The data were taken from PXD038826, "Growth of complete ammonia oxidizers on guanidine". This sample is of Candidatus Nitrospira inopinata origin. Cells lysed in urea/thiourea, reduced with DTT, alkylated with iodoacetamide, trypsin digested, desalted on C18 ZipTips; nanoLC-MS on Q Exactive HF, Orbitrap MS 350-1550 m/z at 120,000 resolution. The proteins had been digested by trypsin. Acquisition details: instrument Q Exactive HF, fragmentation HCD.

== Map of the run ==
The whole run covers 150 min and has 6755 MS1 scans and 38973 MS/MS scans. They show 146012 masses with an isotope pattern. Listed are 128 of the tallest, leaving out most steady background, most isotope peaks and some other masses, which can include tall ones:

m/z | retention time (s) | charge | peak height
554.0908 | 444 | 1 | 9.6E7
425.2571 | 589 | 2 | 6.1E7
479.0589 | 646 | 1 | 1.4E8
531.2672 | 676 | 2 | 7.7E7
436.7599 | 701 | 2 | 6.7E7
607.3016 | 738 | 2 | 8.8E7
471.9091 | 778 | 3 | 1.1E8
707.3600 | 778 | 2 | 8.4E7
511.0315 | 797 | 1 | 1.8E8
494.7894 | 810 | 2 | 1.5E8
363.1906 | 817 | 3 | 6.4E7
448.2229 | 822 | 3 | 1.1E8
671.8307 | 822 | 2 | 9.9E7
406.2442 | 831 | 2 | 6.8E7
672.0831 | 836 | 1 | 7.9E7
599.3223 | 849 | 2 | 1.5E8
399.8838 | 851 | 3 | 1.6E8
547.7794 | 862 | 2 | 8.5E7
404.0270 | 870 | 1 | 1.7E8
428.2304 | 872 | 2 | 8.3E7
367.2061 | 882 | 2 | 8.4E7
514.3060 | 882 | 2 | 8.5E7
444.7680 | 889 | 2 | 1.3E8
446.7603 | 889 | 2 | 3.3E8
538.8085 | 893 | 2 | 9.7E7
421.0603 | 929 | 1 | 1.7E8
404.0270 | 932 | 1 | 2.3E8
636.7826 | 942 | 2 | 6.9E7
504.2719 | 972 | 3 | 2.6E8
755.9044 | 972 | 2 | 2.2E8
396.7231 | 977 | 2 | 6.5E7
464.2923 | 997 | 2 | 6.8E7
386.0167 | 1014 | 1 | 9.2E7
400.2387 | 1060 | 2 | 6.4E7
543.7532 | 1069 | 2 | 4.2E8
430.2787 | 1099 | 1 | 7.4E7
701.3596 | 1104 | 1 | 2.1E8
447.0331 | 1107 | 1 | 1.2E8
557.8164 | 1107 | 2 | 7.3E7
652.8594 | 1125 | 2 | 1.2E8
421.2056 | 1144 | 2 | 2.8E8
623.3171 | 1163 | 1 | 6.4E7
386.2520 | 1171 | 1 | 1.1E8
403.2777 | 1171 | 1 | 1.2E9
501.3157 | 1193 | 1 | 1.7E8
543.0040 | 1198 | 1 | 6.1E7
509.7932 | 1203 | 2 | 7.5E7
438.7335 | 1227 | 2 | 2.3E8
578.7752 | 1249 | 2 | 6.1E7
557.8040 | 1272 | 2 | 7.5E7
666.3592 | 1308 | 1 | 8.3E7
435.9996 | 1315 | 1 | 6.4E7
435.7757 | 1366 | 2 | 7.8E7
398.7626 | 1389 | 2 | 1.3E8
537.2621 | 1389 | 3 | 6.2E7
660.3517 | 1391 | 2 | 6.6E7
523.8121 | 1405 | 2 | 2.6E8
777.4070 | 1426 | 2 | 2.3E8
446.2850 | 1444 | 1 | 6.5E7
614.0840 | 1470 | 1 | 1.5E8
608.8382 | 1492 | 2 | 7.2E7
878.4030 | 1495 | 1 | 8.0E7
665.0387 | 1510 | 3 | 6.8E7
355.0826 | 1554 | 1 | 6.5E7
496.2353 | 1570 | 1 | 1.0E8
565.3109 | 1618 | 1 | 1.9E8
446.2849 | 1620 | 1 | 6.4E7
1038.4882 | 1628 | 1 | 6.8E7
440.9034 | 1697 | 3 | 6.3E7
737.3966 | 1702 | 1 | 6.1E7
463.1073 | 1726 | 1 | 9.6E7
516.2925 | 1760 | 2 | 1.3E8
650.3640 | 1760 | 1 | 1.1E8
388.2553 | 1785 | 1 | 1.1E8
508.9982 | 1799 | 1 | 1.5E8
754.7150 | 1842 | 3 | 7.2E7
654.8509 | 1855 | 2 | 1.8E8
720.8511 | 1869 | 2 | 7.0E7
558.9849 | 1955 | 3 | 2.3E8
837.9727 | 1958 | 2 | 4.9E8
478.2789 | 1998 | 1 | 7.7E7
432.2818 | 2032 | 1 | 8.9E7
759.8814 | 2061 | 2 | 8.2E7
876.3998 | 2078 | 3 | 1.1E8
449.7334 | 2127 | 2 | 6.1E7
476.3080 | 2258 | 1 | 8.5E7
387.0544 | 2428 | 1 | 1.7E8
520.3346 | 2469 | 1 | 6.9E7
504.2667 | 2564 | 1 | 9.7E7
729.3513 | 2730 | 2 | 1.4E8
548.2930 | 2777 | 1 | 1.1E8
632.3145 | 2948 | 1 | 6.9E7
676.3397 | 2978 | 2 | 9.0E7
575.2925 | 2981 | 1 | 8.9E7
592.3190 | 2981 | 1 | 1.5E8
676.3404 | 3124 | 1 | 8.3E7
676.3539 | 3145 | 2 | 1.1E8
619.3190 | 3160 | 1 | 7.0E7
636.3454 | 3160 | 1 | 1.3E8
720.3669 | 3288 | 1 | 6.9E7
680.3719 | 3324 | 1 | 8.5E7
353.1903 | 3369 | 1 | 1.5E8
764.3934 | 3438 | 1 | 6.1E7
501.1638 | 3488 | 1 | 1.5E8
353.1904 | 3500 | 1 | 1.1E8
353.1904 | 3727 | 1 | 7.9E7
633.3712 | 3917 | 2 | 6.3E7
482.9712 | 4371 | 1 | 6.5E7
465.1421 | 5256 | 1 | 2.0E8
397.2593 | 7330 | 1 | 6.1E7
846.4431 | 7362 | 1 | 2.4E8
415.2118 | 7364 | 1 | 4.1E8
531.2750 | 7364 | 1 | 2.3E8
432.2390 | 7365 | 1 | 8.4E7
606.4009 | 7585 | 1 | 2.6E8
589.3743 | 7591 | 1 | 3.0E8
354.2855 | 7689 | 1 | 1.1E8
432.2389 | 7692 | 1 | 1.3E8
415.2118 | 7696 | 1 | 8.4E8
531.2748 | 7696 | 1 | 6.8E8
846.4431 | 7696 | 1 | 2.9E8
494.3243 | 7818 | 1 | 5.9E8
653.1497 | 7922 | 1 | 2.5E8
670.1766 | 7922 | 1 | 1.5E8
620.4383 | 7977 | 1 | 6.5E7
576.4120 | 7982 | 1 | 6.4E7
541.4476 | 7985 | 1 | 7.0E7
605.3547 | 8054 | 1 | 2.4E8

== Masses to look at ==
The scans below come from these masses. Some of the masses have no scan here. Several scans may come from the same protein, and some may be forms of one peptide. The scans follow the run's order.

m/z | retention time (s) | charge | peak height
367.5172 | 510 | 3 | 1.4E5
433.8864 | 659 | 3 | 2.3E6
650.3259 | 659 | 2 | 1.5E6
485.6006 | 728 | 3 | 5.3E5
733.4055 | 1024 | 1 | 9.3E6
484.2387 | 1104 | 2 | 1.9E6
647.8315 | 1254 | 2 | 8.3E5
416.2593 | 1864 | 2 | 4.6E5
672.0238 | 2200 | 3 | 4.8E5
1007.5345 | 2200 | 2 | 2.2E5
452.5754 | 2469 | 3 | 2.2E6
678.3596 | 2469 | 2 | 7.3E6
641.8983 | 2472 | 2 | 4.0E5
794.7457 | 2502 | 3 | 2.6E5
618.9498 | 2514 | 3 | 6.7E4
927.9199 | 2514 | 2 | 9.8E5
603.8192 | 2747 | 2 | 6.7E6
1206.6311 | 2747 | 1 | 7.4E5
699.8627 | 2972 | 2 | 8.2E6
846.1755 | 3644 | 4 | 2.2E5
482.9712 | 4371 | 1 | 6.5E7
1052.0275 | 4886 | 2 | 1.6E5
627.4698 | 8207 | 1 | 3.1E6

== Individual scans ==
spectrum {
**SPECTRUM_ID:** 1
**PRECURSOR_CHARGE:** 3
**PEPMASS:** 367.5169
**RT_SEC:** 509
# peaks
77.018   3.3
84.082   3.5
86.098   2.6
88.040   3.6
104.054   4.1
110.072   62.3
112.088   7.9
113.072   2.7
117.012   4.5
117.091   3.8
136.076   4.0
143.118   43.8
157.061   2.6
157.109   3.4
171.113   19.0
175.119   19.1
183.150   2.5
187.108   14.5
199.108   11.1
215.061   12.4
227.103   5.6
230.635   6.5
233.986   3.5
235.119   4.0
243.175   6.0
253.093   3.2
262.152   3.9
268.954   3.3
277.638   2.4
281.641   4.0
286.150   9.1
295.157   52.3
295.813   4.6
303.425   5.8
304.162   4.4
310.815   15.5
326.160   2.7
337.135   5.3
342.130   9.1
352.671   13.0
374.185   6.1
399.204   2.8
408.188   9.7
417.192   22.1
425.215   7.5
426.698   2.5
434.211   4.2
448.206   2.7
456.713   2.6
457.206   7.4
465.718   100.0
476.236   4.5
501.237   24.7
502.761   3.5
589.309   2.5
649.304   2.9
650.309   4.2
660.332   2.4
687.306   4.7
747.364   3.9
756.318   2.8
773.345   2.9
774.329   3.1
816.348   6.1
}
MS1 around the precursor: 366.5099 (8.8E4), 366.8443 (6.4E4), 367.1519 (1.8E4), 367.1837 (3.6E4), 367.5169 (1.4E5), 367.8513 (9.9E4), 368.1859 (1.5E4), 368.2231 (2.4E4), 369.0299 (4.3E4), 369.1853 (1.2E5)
Peaks accounted for: 175.119 = y1 +R | 304.162 = y2 +E | 230.635 = y3++ +R | 589.309 = y4 +E | 295.157 = y4++ | 352.671 = y5++ +D | 417.192 = y6++ +E | 465.718 = y7++ +P | 310.815 = y7+++ | 501.237 = y8++ +A | 171.113 = b2 +VA | 157.109 = y1-H2O | 286.150 = y2-H2O | 687.306 = y5-NH3 | 816.348 = y6-NH3 | 408.188 = y6-H2O++ | 456.713 = y7-H2O++ | 457.206 = y7-NH3++ | 143.118 = a2 | 199.108 = internal-PE-CO | 227.103 = internal-PE | 342.130 = internal-PED | 756.318 = internal-PEDERE | 88.040 = D immonium | 112.088 = R-NH3 immonium
Top hit: VAPEDERER
Conf.: almost certain, 99%
Protein: Peptidase C14 caspase domain-containing protein (NITINOP_2187, A0A0S4KS41, Candidatus Nitrospira)

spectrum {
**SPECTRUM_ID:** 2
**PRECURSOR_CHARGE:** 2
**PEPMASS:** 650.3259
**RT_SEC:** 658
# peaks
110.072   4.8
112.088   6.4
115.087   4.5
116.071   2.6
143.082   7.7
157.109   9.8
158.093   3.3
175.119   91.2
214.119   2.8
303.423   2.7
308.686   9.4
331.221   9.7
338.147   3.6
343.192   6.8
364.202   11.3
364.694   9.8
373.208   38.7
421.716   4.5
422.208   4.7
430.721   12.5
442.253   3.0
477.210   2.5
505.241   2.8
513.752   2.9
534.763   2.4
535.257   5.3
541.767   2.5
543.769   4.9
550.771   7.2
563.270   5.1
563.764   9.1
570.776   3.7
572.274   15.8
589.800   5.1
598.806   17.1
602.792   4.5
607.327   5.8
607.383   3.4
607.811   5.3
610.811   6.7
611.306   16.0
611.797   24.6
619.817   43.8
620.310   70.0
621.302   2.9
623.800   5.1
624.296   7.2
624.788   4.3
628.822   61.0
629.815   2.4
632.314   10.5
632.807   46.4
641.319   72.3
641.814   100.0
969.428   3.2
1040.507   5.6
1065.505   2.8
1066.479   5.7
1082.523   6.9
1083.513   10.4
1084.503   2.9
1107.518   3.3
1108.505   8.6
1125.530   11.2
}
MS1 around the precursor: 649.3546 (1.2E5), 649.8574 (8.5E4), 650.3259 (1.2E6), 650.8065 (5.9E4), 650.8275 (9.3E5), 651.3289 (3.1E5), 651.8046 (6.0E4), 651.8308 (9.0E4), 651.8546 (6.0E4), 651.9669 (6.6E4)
Peaks accounted for: 175.119 = y1 +R | 331.221 = y2 +R | 373.208 = y5++ +ERE | 430.721 = y6++ +D | 543.769 = y8++ +PE | 143.082 = b1 +[+43.0058]-V | 214.119 = b2 +A | 969.428 = b8 | 1125.530 = b9 +R | 563.270 = b9++ | 157.109 = y1-H2O | 158.093 = y1-NH3 | 442.253 = y3-H2O | 364.202 = y5-H2O++ | 364.694 = y5-NH3++ | 421.716 = y6-H2O++ | 534.763 = y8-H2O++ | 535.257 = y8-NH3++ | 570.776 = y9-NH3++ | 422.208 = b4-H2O | 1107.518 = b9-H2O | 1108.505 = b9-NH3 | 115.087 = a1 | 641.319 = p-H2O++ | 641.814 = p-NH3++ | 112.088 = R-NH3 immonium
Top hit: [+43.0058]-VAPEDERERR
Conf.: highly likely, 85%
Protein: Peptidase C14 caspase domain-containing protein (NITINOP_2187, A0A0S4KS41, Candidatus Nitrospira)

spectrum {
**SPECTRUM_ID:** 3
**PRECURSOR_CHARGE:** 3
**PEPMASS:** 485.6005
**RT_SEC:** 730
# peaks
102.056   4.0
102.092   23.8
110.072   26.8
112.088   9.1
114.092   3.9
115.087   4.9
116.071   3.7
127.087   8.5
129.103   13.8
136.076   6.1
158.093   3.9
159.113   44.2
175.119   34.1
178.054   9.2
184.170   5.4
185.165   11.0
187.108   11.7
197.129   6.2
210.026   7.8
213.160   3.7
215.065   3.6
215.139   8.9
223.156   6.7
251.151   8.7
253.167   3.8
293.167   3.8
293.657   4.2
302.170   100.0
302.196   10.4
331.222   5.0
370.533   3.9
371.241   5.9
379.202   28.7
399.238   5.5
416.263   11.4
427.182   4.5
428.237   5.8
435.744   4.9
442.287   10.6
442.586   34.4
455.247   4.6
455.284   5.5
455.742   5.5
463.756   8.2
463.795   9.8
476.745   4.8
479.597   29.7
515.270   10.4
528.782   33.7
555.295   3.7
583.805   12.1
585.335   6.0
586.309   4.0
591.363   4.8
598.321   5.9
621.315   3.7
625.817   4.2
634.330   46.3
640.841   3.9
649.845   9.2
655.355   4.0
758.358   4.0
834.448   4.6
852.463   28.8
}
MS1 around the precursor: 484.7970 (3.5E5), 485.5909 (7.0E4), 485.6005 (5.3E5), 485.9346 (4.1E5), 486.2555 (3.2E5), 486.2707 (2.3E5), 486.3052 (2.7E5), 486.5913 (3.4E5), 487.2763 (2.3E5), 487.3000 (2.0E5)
Peaks accounted for: 175.119 = y1 +R | 331.222 = y2 +R | 302.170 = y5++ +ASN | 528.782 = y10++ | 442.586 = y12+++ +IR | 399.238 = b3 +EIR | 852.463 = b8 | 640.841 = b12++ | 158.093 = y1-NH3 | 428.237 = y3-NH3 | 515.270 = y4-NH3 | 586.309 = y5-NH3 | 293.167 = y5-H2O++ | 293.657 = y5-NH3++ | 758.358 = y7-NH3 | 598.321 = y11-NH3++ | 591.363 = b5-H2O | 834.448 = b8-H2O | 102.056 = a1 | 215.139 = a2 | 371.241 = a3 | 479.597 = p-H2O+++ | 112.088 = R-NH3 immonium
Top hit: EIRPLAGDASNRR
Conf.: more likely than not, 80%
Protein: Putative Phosphotransferase (NITINOP_3385, A0A0S4L123, Candidatus Nitrospira), if the peptide is right

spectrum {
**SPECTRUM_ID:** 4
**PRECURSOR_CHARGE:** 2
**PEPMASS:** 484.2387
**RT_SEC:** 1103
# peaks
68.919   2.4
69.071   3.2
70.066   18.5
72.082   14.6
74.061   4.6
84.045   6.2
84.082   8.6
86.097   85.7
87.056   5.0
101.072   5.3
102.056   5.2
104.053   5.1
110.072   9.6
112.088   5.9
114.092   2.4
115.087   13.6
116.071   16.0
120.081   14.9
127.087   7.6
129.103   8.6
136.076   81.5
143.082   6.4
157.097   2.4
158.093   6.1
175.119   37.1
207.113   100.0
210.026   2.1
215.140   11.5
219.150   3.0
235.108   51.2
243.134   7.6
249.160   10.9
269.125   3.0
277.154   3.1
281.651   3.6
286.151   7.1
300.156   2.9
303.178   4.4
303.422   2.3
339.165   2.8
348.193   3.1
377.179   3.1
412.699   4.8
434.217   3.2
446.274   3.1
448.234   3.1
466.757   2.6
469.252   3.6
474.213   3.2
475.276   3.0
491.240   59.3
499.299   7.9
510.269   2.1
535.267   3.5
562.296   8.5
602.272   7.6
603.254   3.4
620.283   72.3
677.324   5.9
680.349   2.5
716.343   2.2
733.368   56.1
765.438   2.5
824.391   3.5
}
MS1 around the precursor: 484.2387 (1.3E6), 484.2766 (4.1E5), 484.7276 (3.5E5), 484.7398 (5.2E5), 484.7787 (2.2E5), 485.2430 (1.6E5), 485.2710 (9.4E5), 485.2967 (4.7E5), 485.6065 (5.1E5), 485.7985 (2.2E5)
Peaks accounted for: 175.119 = y1 +R | 303.178 = y2 +Q | 434.217 = y3 +M | 491.240 = y4 +G | 620.283 = y5 +E | 733.368 = y6 +I | 235.108 = b2 +AY | 348.193 = b3 +I | 158.093 = y1-NH3 | 286.151 = y2-NH3 | 474.213 = y4-NH3 | 602.272 = y5-H2O | 603.254 = y5-NH3 | 716.343 = y6-NH3 | 207.113 = a2 | 215.140 = internal-IE-CO | 243.134 = internal-IE | 249.160 = internal-YI-CO | 277.154 = internal-YI | 300.156 = internal-IEG | 84.045 = E-H2O immonium | 86.097 = L/I immonium | 101.072 = Q immonium | 102.056 = E immonium | 104.053 = M immonium | 112.088 = R-NH3 immonium | 136.076 = Y immonium
Top hit: AYIEGMQR
Conf.: almost certain, 99%
Protein: Iron-containing redox enzyme family protein (NITINOP_0954, A0A0S4KRH4, Candidatus Nitrospira)

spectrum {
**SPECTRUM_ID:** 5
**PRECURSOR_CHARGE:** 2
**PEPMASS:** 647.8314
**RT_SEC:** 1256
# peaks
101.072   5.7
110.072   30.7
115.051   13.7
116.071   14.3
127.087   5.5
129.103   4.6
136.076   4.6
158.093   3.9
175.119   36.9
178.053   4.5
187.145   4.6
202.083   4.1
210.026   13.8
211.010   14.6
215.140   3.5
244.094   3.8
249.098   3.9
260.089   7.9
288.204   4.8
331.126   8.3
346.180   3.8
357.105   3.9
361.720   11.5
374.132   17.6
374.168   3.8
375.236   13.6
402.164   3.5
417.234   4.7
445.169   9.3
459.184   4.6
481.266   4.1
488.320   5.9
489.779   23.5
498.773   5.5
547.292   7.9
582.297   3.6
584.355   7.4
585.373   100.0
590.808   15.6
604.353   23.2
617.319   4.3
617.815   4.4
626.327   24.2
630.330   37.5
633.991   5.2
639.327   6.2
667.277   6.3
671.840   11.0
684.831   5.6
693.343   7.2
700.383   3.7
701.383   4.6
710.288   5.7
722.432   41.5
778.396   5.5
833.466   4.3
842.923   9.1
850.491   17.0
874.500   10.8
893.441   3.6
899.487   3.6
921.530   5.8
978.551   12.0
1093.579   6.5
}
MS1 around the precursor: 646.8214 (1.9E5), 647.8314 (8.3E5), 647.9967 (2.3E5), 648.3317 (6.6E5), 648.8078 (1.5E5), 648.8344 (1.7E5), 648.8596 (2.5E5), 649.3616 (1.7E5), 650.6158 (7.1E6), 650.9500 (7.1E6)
Peaks accounted for: 175.119 = y1 +R | 288.204 = y2 +L | 375.236 = y3 +S | 488.320 = y4 +I | 585.373 = y5 +P | 722.432 = y6 +H | 361.720 = y6++ | 850.491 = y7 +Q | 921.530 = y8 +A | 978.551 = y9 +G | 489.779 = y9++ | 1093.579 = y10 +D | 547.292 = y10++ | 590.808 = y11++ +S | 115.051 = b1 +[+43.0058]-A | 202.083 = b2 +S | 374.132 = b4 +DG | 445.169 = b5 +A | 710.288 = b7 +QH | 158.093 = y1-NH3 | 833.466 = y7-NH3 | 417.234 = y7-NH3++ | 481.266 = y9-NH3++ | 582.297 = y11-NH3++ | 244.094 = internal-DGA | 260.089 = internal-SDG | 331.126 = internal-SDGA | 101.072 = Q immonium | 110.072 = H immonium
Top hit: [+43.0058]-ASDGAQHPISLR
Conf.: highly likely, 90%
Protein: Peptidase C14 caspase domain-containing protein (NITINOP_2187, A0A0S4KS41, Candidatus Nitrospira)

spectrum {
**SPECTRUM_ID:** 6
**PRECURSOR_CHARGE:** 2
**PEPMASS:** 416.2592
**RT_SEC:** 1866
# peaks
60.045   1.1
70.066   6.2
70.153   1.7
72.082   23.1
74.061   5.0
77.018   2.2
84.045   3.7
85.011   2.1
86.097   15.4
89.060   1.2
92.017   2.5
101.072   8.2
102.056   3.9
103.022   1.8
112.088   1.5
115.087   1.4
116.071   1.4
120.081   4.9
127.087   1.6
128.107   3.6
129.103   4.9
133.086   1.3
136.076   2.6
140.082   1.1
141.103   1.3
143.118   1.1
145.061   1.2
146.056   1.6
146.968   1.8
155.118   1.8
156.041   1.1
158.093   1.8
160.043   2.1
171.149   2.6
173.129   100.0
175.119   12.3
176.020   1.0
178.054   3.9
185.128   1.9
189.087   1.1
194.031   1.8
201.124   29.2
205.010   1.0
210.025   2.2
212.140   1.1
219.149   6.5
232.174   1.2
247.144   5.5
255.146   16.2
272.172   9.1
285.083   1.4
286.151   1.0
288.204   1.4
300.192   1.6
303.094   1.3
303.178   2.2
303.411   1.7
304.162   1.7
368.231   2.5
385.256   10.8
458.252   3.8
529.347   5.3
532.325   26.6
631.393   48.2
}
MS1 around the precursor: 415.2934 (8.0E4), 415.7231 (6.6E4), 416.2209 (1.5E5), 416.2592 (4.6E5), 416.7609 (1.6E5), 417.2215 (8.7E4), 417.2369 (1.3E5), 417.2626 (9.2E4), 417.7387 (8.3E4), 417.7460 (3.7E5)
Peaks accounted for: 175.119 = y1 +R | 272.172 = y2 +P | 385.256 = y3 +L | 532.325 = y4 +F | 631.393 = y5 +V | 201.124 = b2 +TV | 300.192 = b3 +V | 158.093 = y1-NH3 | 255.146 = y2-NH3 | 368.231 = y3-NH3 | 74.061 = a1 | 173.129 = a2 | 219.149 = internal-VF-CO | 247.144 = internal-VF | 70.066 = P immonium | 72.082 = V immonium | 86.097 = L/I immonium | 112.088 = R-NH3 immonium | 120.081 = F immonium
Top hit: TVVFLPR
Conf.: almost certain, 98%
Protein: Putative Heavy metal efflux system, membrane fusion protein (NITINOP_0386, A0A0S4KUM7, Candidatus Nitrospira)

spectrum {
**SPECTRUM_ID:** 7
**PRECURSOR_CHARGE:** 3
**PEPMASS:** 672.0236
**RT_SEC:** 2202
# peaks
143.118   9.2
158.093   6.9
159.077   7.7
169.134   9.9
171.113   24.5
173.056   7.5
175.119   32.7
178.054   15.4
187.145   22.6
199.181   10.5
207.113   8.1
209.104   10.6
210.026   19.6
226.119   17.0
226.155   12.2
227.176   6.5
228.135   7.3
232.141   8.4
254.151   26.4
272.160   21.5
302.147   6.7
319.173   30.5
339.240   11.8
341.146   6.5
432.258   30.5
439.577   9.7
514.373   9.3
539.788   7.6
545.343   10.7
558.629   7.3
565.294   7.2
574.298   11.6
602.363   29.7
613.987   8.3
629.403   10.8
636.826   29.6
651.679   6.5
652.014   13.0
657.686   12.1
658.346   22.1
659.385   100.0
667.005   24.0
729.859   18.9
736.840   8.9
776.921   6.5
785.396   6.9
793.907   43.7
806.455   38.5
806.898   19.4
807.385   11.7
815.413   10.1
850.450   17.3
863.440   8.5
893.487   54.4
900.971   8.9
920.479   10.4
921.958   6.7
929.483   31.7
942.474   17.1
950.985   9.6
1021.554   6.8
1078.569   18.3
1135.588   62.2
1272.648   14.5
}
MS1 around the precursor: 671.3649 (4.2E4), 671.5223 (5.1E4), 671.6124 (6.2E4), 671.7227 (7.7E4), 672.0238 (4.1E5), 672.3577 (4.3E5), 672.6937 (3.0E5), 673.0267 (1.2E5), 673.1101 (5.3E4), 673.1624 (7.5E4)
Peaks accounted for: 175.119 = y1 +R | 232.141 = y2 +G | 319.173 = y3 +S | 432.258 = y4 +I | 545.343 = y5 +L | 602.363 = y6 +G | 659.385 = y7 +G | 806.455 = y8 +F | 893.487 = y9 +S | 1021.554 = y10 +Q | 1078.569 = y11 +G | 539.788 = y11++ | 1135.588 = y12 +G | 1272.648 = y13 +H | 636.826 = y13++ | 729.859 = y15++ +DA | 815.413 = y16++ +K[+43.0058] | 950.985 = y19++ +GTI | 171.113 = b2 +IG | 272.160 = b3 +T | 920.479 = b19++ | 158.093 = y1-NH3 | 302.147 = y3-NH3 | 806.898 = y16-NH3++ | 863.440 = y17-NH3++ | 942.474 = y19-NH3++ | 254.151 = b3-H2O | 143.118 = a2 | 159.077 = internal-GT | 199.181 = internal-LI-CO | 209.104 = internal-AH | 227.176 = internal-LI | 228.135 = internal-GGL
Top hit: IGTIK[+43.0058]DAHGGQSFGGLISGR
Conf.: highly likely, 90%
Protein: NADH-quinone oxidoreductase (NITINOP_1374, A0A0S4KSQ8, Candidatus Nitrospira)

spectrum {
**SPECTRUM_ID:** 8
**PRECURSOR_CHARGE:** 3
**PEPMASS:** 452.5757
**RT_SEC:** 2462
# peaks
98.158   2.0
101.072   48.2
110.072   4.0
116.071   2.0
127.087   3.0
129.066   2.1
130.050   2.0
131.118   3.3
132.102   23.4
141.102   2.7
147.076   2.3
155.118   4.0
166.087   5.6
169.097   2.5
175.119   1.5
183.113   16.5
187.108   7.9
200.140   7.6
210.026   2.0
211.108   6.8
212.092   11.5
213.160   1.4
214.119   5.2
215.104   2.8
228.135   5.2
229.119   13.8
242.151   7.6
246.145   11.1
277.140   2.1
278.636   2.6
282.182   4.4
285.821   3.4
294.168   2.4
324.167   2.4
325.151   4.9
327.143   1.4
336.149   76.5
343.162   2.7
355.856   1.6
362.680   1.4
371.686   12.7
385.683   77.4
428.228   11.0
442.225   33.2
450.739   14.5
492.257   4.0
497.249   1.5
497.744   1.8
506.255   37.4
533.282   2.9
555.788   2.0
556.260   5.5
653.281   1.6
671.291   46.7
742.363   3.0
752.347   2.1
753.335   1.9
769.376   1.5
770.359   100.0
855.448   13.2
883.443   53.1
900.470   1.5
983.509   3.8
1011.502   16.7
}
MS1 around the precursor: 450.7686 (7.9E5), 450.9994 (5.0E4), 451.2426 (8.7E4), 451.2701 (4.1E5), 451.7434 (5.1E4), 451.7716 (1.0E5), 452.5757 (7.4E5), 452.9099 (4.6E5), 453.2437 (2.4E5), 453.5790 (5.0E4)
Peaks accounted for: 132.102 = y1 +L | 246.145 = y2 +N | 294.168 = b2 +HR | 556.260 = b4 +FD | 278.636 = b4++ | 671.291 = b5 +D | 336.149 = b5++ | 770.359 = b6 +V | 385.683 = b6++ | 883.443 = b7 +I | 442.225 = b7++ | 1011.502 = b8 +Q | 506.255 = b8++ | 555.788 = b9++ +V | 228.135 = y2-H2O | 229.119 = y2-NH3 | 277.140 = b2-NH3 | 653.281 = b5-H2O | 327.143 = b5-H2O++ | 752.347 = b6-H2O | 753.335 = b6-NH3 | 497.249 = b8-H2O++ | 497.744 = b8-NH3++ | 742.363 = a6 | 855.448 = a7 | 983.509 = a8 | 187.108 = internal-DV-CO | 213.160 = internal-VI | 214.119 = internal-VN | 215.104 = internal-DV | 242.151 = internal-IQ | 101.072 = Q immonium | 110.072 = H immonium
Top hit: HRFDDVIQVNL
Conf.: almost certain, 99%
Protein: Uncharacterized protein (NITINOP_2008, A0A0S4KX29, Candidatus Nitrospira)

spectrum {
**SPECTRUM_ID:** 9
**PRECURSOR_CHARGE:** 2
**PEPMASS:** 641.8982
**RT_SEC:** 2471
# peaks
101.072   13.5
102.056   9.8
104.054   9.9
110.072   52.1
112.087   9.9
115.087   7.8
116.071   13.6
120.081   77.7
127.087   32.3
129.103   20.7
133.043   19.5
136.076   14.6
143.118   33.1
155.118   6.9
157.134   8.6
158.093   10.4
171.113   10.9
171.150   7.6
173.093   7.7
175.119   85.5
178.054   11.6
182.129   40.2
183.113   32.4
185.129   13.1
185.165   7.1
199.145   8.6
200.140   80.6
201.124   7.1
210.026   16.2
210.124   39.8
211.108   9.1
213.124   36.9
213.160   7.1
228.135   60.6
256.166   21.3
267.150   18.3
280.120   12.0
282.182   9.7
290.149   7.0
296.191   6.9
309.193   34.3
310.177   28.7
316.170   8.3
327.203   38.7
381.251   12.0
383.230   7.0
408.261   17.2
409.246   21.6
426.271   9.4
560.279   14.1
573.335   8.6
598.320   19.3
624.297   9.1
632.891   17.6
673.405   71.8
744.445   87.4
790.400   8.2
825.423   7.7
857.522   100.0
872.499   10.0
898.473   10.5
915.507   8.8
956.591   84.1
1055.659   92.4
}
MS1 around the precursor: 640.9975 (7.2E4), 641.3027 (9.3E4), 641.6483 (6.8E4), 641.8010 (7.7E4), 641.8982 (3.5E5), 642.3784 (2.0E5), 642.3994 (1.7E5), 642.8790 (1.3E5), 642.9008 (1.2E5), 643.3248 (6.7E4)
Peaks accounted for: 175.119 = y1 +R | 673.405 = y6 | 744.445 = y7 +A | 857.522 = y8 +L | 956.591 = y9 +V | 1055.659 = y10 +V | 228.135 = b2 +QV | 327.203 = b3 +V | 426.271 = b4 +V | 158.093 = y1-NH3 | 210.124 = b2-H2O | 211.108 = b2-NH3 | 309.193 = b3-H2O | 310.177 = b3-NH3 | 408.261 = b4-H2O | 409.246 = b4-NH3 | 101.072 = a1 | 200.140 = a2 | 632.891 = p-H2O++ | 157.134 = internal-LA-CO | 171.150 = internal-VV-CO | 183.113 = internal-SL-H2O | 185.129 = internal-LA | 185.165 = internal-VL-CO | 199.145 = internal-VV | 201.124 = internal-SL | 213.160 = internal-VL | 112.087 = R-NH3 immonium
Top hit: QVVVLAGQSLLR
Conf.: almost certain, 99%
Protein: NADH-quinone oxidoreductase (NITINOP_1374, A0A0S4KSQ8, Candidatus Nitrospira)

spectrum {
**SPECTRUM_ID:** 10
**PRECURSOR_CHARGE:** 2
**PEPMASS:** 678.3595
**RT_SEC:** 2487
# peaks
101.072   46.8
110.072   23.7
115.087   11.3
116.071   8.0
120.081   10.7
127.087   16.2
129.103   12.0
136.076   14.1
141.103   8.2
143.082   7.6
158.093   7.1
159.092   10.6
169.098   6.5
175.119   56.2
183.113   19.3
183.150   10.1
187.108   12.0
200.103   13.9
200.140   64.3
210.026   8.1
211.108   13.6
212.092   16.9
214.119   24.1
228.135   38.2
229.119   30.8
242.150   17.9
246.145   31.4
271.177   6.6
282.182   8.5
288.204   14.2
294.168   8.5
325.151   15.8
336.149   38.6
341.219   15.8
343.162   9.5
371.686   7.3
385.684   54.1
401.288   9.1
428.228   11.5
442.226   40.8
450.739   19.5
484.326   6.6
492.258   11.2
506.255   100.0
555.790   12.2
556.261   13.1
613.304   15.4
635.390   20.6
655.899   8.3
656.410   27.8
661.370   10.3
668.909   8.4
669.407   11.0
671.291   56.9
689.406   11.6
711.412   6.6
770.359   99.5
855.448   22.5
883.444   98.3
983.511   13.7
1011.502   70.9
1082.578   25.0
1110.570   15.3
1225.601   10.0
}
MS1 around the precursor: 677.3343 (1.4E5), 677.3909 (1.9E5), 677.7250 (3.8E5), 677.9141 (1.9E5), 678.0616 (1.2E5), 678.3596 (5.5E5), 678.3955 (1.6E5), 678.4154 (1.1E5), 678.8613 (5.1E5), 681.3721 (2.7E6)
The same neutral mass as scan 8, at another charge and at about the same time. The peaks in common include that scan's b6, b6++, b7, b7++, b8, b8++, b9++ and y2.
Peaks accounted for: 246.145 = y2 +NL | 294.168 = b2 +HR | 556.261 = b4 +FD | 671.291 = b5 +D | 336.149 = b5++ | 770.359 = b6 +V | 385.684 = b6++ | 883.444 = b7 +I | 442.226 = b7++ | 1011.502 = b8 +Q | 506.255 = b8++ | 1110.570 = b9 +V | 555.790 = b9++ | 228.135 = y2-H2O | 229.119 = y2-NH3 | 855.448 = a7 | 983.511 = a8 | 1082.578 = a9 | 214.119 = internal-VN | 242.150 = internal-IQ | 341.219 = internal-VIQ | 101.072 = Q immonium | 110.072 = H immonium | 120.081 = F immonium
Top hit: HRFDDVIQVNL
Conf.: almost certain, 99%
Protein: Uncharacterized protein (NITINOP_2008, A0A0S4KX29, Candidatus Nitrospira)

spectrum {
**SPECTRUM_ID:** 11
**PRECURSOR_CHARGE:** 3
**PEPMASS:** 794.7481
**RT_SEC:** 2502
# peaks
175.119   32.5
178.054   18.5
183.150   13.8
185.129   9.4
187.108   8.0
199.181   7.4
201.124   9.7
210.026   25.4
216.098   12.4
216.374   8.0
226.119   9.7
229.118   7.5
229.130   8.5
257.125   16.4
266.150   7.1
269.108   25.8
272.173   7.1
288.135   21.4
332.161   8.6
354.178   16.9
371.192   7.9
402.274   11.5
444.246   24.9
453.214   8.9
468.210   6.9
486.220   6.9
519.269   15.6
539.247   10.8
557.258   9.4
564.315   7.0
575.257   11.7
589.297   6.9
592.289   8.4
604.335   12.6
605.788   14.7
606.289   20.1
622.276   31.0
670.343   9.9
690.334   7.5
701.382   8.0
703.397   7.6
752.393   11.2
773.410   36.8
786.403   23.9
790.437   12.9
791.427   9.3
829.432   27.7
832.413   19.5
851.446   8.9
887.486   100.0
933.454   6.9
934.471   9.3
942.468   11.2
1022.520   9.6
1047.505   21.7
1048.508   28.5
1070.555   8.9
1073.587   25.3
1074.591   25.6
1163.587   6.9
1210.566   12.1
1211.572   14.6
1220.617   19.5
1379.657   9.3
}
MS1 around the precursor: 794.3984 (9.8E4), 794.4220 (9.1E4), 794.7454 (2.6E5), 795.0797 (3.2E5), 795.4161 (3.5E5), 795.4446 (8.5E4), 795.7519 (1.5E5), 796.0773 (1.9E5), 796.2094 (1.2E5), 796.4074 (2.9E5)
Peaks accounted for: 402.274 = y4 | 604.335 = y6 +SD | 703.397 = y7 +V | 790.437 = y8 +S | 887.486 = y9 +P | 444.246 = y9++ | 1073.587 = y11 +SV | 269.108 = b2 +MH | 622.276 = b5 +PQQ | 832.413 = b7 +PI | 933.454 = b8 +T | 1047.505 = b9 +N | 1210.566 = b10 +Y | 605.788 = b10++ | 201.124 = y2-NH3 | 773.410 = y8-NH3 | 1379.657 = b12-NH3 | 690.334 = b12-NH3++ | 354.178 = internal-PQQ | 371.192 = internal-SVPS | 486.220 = internal-PSVSD | 557.258 = internal-PSVSDA | 564.315 = internal-PQQPI | 589.297 = internal-PITNY | 606.289 = b10++ 13C | 1048.508 = b9 13C | 1074.591 = y11 13C | 1211.572 = b10 13C
Top hit: MHPQQPITNYVSVPSVSDAIAK
Conf.: almost certain, 99%
Protein: Glyoxalase/Bleomycin resistance-like N-terminal domain-containing protein (NITINOP_1534, A0A0S4KT75, Candidatus Nitrospira)

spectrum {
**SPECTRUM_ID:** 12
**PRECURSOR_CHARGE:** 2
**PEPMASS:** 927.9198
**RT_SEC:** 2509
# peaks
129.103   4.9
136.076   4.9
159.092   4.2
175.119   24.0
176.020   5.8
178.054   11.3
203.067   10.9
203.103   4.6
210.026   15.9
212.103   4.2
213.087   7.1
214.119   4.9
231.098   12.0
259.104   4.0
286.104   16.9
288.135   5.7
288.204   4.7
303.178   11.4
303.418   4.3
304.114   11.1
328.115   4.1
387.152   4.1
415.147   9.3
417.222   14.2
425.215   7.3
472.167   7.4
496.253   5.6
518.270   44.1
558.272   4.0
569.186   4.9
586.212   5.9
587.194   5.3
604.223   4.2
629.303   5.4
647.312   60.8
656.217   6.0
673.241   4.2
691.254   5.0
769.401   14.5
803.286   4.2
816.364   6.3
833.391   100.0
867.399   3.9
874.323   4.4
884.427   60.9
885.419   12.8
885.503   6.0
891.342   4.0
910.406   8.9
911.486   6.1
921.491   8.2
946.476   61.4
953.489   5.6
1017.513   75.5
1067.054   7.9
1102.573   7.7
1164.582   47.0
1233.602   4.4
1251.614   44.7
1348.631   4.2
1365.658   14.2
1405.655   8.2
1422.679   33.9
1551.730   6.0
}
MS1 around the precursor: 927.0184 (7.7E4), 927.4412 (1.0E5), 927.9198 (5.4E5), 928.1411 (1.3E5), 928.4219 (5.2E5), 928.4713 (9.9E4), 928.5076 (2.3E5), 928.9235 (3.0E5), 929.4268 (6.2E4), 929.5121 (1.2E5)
Peaks accounted for: 175.119 = y1 +R | 303.178 = y2 +Q | 417.222 = y3 +N | 518.270 = y4 +T | 647.312 = y5 +E | 833.391 = y6 +W | 946.476 = y7 +L | 1017.513 = y8 +A | 1164.582 = y9 +F | 1251.614 = y10 +S | 1365.658 = y11 +N | 1422.679 = y12 +G | 1551.730 = y13 +E | 203.067 = b2 +SD | 304.114 = b3 +T | 604.223 = b6 +EGN | 691.254 = b7 +S | 629.303 = y5-H2O | 816.364 = y6-NH3 | 1233.602 = y10-H2O | 1348.631 = y11-NH3 | 1405.655 = y12-NH3 | 286.104 = b3-H2O | 415.147 = b4-H2O | 472.167 = b5-H2O | 586.212 = b6-H2O | 587.194 = b6-NH3 | 673.241 = b7-H2O | 891.342 = b9-H2O | 203.103 = internal-TE-CO | 213.087 = internal-TE-H2O | 231.098 = internal-TE | 259.104 = internal-GNS | 159.092 = W immonium
Top hit: SDTEGNSFALWETNQR
Conf.: almost certain, 99%
Protein: Glyoxalase/Bleomycin resistance-like N-terminal domain-containing protein (NITINOP_1534, A0A0S4KT75, Candidatus Nitrospira)

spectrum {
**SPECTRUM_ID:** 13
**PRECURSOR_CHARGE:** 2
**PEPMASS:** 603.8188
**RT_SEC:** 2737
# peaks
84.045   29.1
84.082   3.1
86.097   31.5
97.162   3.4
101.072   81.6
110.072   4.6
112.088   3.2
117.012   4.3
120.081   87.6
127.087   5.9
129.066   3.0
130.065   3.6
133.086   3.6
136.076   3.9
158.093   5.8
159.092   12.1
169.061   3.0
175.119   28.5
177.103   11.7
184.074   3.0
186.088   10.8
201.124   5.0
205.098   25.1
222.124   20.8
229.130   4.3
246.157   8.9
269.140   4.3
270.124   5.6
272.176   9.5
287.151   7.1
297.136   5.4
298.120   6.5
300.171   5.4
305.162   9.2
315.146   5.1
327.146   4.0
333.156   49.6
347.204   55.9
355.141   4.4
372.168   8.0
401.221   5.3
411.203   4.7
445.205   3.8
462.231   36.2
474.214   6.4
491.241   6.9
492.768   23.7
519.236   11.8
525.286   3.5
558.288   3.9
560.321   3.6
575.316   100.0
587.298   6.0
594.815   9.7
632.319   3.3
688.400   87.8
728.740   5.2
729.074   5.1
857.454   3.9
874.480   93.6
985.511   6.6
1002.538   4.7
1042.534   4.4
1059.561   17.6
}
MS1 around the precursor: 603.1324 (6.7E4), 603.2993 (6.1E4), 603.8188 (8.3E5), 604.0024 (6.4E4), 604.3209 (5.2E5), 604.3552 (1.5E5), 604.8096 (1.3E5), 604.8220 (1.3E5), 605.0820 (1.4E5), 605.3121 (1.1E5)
Peaks accounted for: 175.119 = y1 +R | 246.157 = y2 +A | 347.204 = y3 +T | 462.231 = y4 +D | 575.316 = y5 +L | 688.400 = y6 +I | 874.480 = y7 +W | 1002.538 = y8 +Q | 1059.561 = y9 +G | 205.098 = b2 +FG | 333.156 = b3 +Q | 519.236 = b4 +W | 632.319 = b5 +I | 158.093 = y1-NH3 | 229.130 = y2-NH3 | 445.205 = y4-NH3 | 558.288 = y5-NH3 | 857.454 = y7-NH3 | 985.511 = y8-NH3 | 492.768 = y8-H2O++ | 1042.534 = y9-NH3 | 315.146 = b3-H2O | 177.103 = a2 | 305.162 = a3 | 491.241 = a4 | 594.815 = p-H2O++ | 186.088 = internal-GQ | 272.176 = internal-WI-CO | 300.171 = internal-WI | 372.168 = internal-GQW | 84.045 = Q-NH3 immonium | 86.097 = L/I immonium | 101.072 = Q immonium | 112.088 = R-NH3 immonium | 120.081 = F immonium | 159.092 = W immonium
Top hit: FGQWILDTAR
Conf.: almost certain, 99%
Protein: Protogloblin ApPgb (NITINOP_1476, A0A0S4KPT6, Candidatus Nitrospira)

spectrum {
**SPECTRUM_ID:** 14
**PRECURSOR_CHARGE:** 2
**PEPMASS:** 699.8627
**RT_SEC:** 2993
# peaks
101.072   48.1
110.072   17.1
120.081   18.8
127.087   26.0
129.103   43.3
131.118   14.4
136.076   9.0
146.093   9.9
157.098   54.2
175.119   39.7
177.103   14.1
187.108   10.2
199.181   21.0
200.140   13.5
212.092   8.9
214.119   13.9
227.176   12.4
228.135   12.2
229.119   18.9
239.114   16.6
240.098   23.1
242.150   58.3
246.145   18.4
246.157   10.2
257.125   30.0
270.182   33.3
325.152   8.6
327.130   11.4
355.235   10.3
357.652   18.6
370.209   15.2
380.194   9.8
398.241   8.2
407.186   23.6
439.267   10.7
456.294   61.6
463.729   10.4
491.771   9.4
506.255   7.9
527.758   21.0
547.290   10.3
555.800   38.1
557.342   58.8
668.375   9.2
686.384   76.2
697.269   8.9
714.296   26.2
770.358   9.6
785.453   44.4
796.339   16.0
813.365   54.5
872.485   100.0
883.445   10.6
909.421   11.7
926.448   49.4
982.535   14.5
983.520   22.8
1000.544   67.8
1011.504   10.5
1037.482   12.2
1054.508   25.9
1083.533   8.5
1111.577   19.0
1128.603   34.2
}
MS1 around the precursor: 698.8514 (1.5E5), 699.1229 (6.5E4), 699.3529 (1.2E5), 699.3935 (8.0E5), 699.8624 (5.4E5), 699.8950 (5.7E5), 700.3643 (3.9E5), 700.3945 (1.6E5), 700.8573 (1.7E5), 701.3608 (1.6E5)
Peaks accounted for: none
Top hit: none found

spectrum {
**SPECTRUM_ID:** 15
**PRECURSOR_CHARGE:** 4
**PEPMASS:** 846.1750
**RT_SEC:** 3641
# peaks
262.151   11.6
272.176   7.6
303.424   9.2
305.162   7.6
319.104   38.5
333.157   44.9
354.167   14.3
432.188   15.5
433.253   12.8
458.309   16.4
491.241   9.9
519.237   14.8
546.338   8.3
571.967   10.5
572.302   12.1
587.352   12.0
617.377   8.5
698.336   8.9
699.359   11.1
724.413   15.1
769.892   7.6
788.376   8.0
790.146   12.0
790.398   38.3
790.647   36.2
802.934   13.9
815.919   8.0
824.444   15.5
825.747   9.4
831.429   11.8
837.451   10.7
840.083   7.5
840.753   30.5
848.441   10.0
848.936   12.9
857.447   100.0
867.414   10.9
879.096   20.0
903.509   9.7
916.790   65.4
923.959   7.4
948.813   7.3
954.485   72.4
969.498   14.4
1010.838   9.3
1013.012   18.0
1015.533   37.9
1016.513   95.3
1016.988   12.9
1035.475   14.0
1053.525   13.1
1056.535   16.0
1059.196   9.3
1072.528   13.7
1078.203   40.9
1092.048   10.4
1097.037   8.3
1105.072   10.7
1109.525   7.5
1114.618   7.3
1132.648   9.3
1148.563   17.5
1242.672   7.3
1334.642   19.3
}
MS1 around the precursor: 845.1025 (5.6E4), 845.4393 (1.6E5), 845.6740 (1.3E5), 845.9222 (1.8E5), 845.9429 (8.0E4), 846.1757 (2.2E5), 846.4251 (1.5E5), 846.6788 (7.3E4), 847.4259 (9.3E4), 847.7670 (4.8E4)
Peaks accounted for: 458.309 = y4 | 587.352 = y5 +E | 724.413 = y6 +H | 1015.533 = y8 +YQ | 857.447 = y13++ | 571.967 = y13+++ | 840.753 = y20+++ | 879.096 = y21+++ +D | 916.790 = y22+++ +L | 954.485 = y23+++ +I | 1016.513 = y24+++ +W | 1059.196 = y25+++ +Q | 1078.203 = y26+++ +G | 333.157 = b3 +FGQ | 519.237 = b4 +W | 848.441 = y13-H2O++ | 848.936 = y13-NH3++ | 305.162 = a3 | 491.241 = a4 | 572.302 = y13+++ 13C
Top hit: FGQWILDTARAEYDQRWLDYQHEIGLR at M+2
Conf.: highly likely, 90%
Protein: Protogloblin ApPgb (NITINOP_1476, A0A0S4KPT6, Candidatus Nitrospira)

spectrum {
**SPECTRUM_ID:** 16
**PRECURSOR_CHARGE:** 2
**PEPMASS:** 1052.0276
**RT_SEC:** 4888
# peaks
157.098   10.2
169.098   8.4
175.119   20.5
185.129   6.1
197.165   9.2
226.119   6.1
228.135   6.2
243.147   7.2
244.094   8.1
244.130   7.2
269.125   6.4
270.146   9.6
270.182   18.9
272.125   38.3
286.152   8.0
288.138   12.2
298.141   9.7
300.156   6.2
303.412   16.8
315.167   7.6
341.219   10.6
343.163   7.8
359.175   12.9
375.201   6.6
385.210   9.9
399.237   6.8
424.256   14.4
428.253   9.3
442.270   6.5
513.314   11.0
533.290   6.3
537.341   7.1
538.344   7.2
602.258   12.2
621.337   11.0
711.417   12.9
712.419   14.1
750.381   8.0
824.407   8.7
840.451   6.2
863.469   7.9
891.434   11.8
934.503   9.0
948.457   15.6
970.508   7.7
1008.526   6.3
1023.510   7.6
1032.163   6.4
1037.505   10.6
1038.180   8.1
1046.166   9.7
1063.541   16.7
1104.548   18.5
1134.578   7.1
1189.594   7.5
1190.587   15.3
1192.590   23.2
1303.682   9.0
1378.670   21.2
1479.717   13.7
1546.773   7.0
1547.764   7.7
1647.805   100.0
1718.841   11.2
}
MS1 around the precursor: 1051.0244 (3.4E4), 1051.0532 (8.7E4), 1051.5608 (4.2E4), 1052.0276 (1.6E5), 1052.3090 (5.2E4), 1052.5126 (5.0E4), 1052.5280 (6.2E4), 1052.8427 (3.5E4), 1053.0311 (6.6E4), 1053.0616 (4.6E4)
Peaks accounted for: 175.119 = y1 +R | 375.201 = y3 +AE | 621.337 = y5 +FV | 750.381 = y6 +E | 863.469 = y7 +L | 934.503 = y8 +A | 1063.541 = y9 +E | 1192.590 = y10 +E | 1378.670 = y11 +W | 1479.717 = y12 +T | 1647.805 = y14 +PA | 824.407 = y14++ | 1718.841 = y15 +A | 272.125 = b3 +DGV | 385.210 = b4 +L | 286.152 = y2-H2O | 244.130 = a3 | 157.098 = internal-GV | 169.098 = internal-AP | 185.129 = internal-LA | 270.146 = internal-PAT | 270.182 = internal-GVL | 288.138 = internal-TW | 300.156 = internal-VAE | 341.219 = internal-GVLA | 359.175 = internal-ATW
Top hit: DGVLAPATWEEALEFVAER
Conf.: almost certain, 99%
Protein: NADH-quinone oxidoreductase (NITINOP_1374, A0A0S4KSQ8, Candidatus Nitrospira)

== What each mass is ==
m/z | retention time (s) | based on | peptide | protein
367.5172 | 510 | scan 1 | VAPEDERER | Peptidase C14 caspase domain-containing protein (A0A0S4KS41)
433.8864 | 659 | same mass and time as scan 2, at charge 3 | [+43.0058]-VAPEDERERR | Peptidase C14 caspase domain-containing protein (A0A0S4KS41)
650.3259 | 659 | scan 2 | [+43.0058]-VAPEDERERR | Peptidase C14 caspase domain-containing protein (A0A0S4KS41)
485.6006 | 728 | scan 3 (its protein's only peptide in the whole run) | EIRPLAGDASNRR (uncertain) | Putative Phosphotransferase (A0A0S4L123), if the peptide is right (rests on one peptide)
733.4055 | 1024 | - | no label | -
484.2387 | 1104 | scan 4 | AYIEGMQR | Iron-containing redox enzyme family protein (A0A0S4KRH4)
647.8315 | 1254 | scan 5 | [+43.0058]-ASDGAQHPISLR | Peptidase C14 caspase domain-containing protein (A0A0S4KS41)
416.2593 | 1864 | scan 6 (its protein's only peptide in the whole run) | TVVFLPR | Putative Heavy metal efflux system, membrane fusion protein (A0A0S4KUM7) (rests on one peptide)
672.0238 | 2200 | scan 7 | IGTIK[+43.0058]DAHGGQSFGGLISGR | NADH-quinone oxidoreductase (A0A0S4KSQ8)
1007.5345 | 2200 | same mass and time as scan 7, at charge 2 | IGTIK[+43.0058]DAHGGQSFGGLISGR | NADH-quinone oxidoreductase (A0A0S4KSQ8)
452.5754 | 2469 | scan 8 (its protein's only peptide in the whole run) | HRFDDVIQVNL | Uncharacterized protein (A0A0S4KX29) (rests on one peptide)
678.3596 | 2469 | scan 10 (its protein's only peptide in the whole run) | HRFDDVIQVNL | Uncharacterized protein (A0A0S4KX29) (rests on one peptide)
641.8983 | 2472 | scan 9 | QVVVLAGQSLLR | NADH-quinone oxidoreductase (A0A0S4KSQ8)
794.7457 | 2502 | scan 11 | MHPQQPITNYVSVPSVSDAIAK | Glyoxalase/Bleomycin resistance-like N-terminal domain-containing protein (A0A0S4KT75)
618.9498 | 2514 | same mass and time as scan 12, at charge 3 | SDTEGNSFALWETNQR | Glyoxalase/Bleomycin resistance-like N-terminal domain-containing protein (A0A0S4KT75)
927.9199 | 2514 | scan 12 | SDTEGNSFALWETNQR | Glyoxalase/Bleomycin resistance-like N-terminal domain-containing protein (A0A0S4KT75)
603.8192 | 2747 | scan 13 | FGQWILDTAR | Protogloblin ApPgb (A0A0S4KPT6)
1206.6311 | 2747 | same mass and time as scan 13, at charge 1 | FGQWILDTAR | Protogloblin ApPgb (A0A0S4KPT6)
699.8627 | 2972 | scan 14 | no label | -
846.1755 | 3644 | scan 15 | FGQWILDTARAEYDQRWLDYQHEIGLR at M+2 | Protogloblin ApPgb (A0A0S4KPT6)
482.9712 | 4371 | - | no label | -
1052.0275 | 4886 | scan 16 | DGVLAPATWEEALEFVAER | NADH-quinone oxidoreductase (A0A0S4KSQ8)
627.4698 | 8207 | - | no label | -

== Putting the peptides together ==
- Scans 1, 2 and 5: 3 peptides of Peptidase C14 caspase domain-containing protein (NITINOP_2187, A0A0S4KS41, Candidatus Nitrospira). These scans cover residues 191-200 and 259-270 of its 300 residues.
- Scans 7, 9 and 16: 3 peptides of NADH-quinone oxidoreductase (NITINOP_1374, A0A0S4KSQ8, Candidatus Nitrospira). These scans cover residues 295-333 and 519-530 of its 896 residues.
- Scans 11 and 12: 2 peptides of Glyoxalase/Bleomycin resistance-like N-terminal domain-containing protein (NITINOP_1534, A0A0S4KT75, Candidatus Nitrospira). These scans cover residues 74-95 and 120-135 of its 137 residues.
- Scans 13 and 15: 2 peptides of Protogloblin ApPgb (NITINOP_1476, A0A0S4KPT6, Candidatus Nitrospira). These scans cover residues 94-120 of its 197 residues.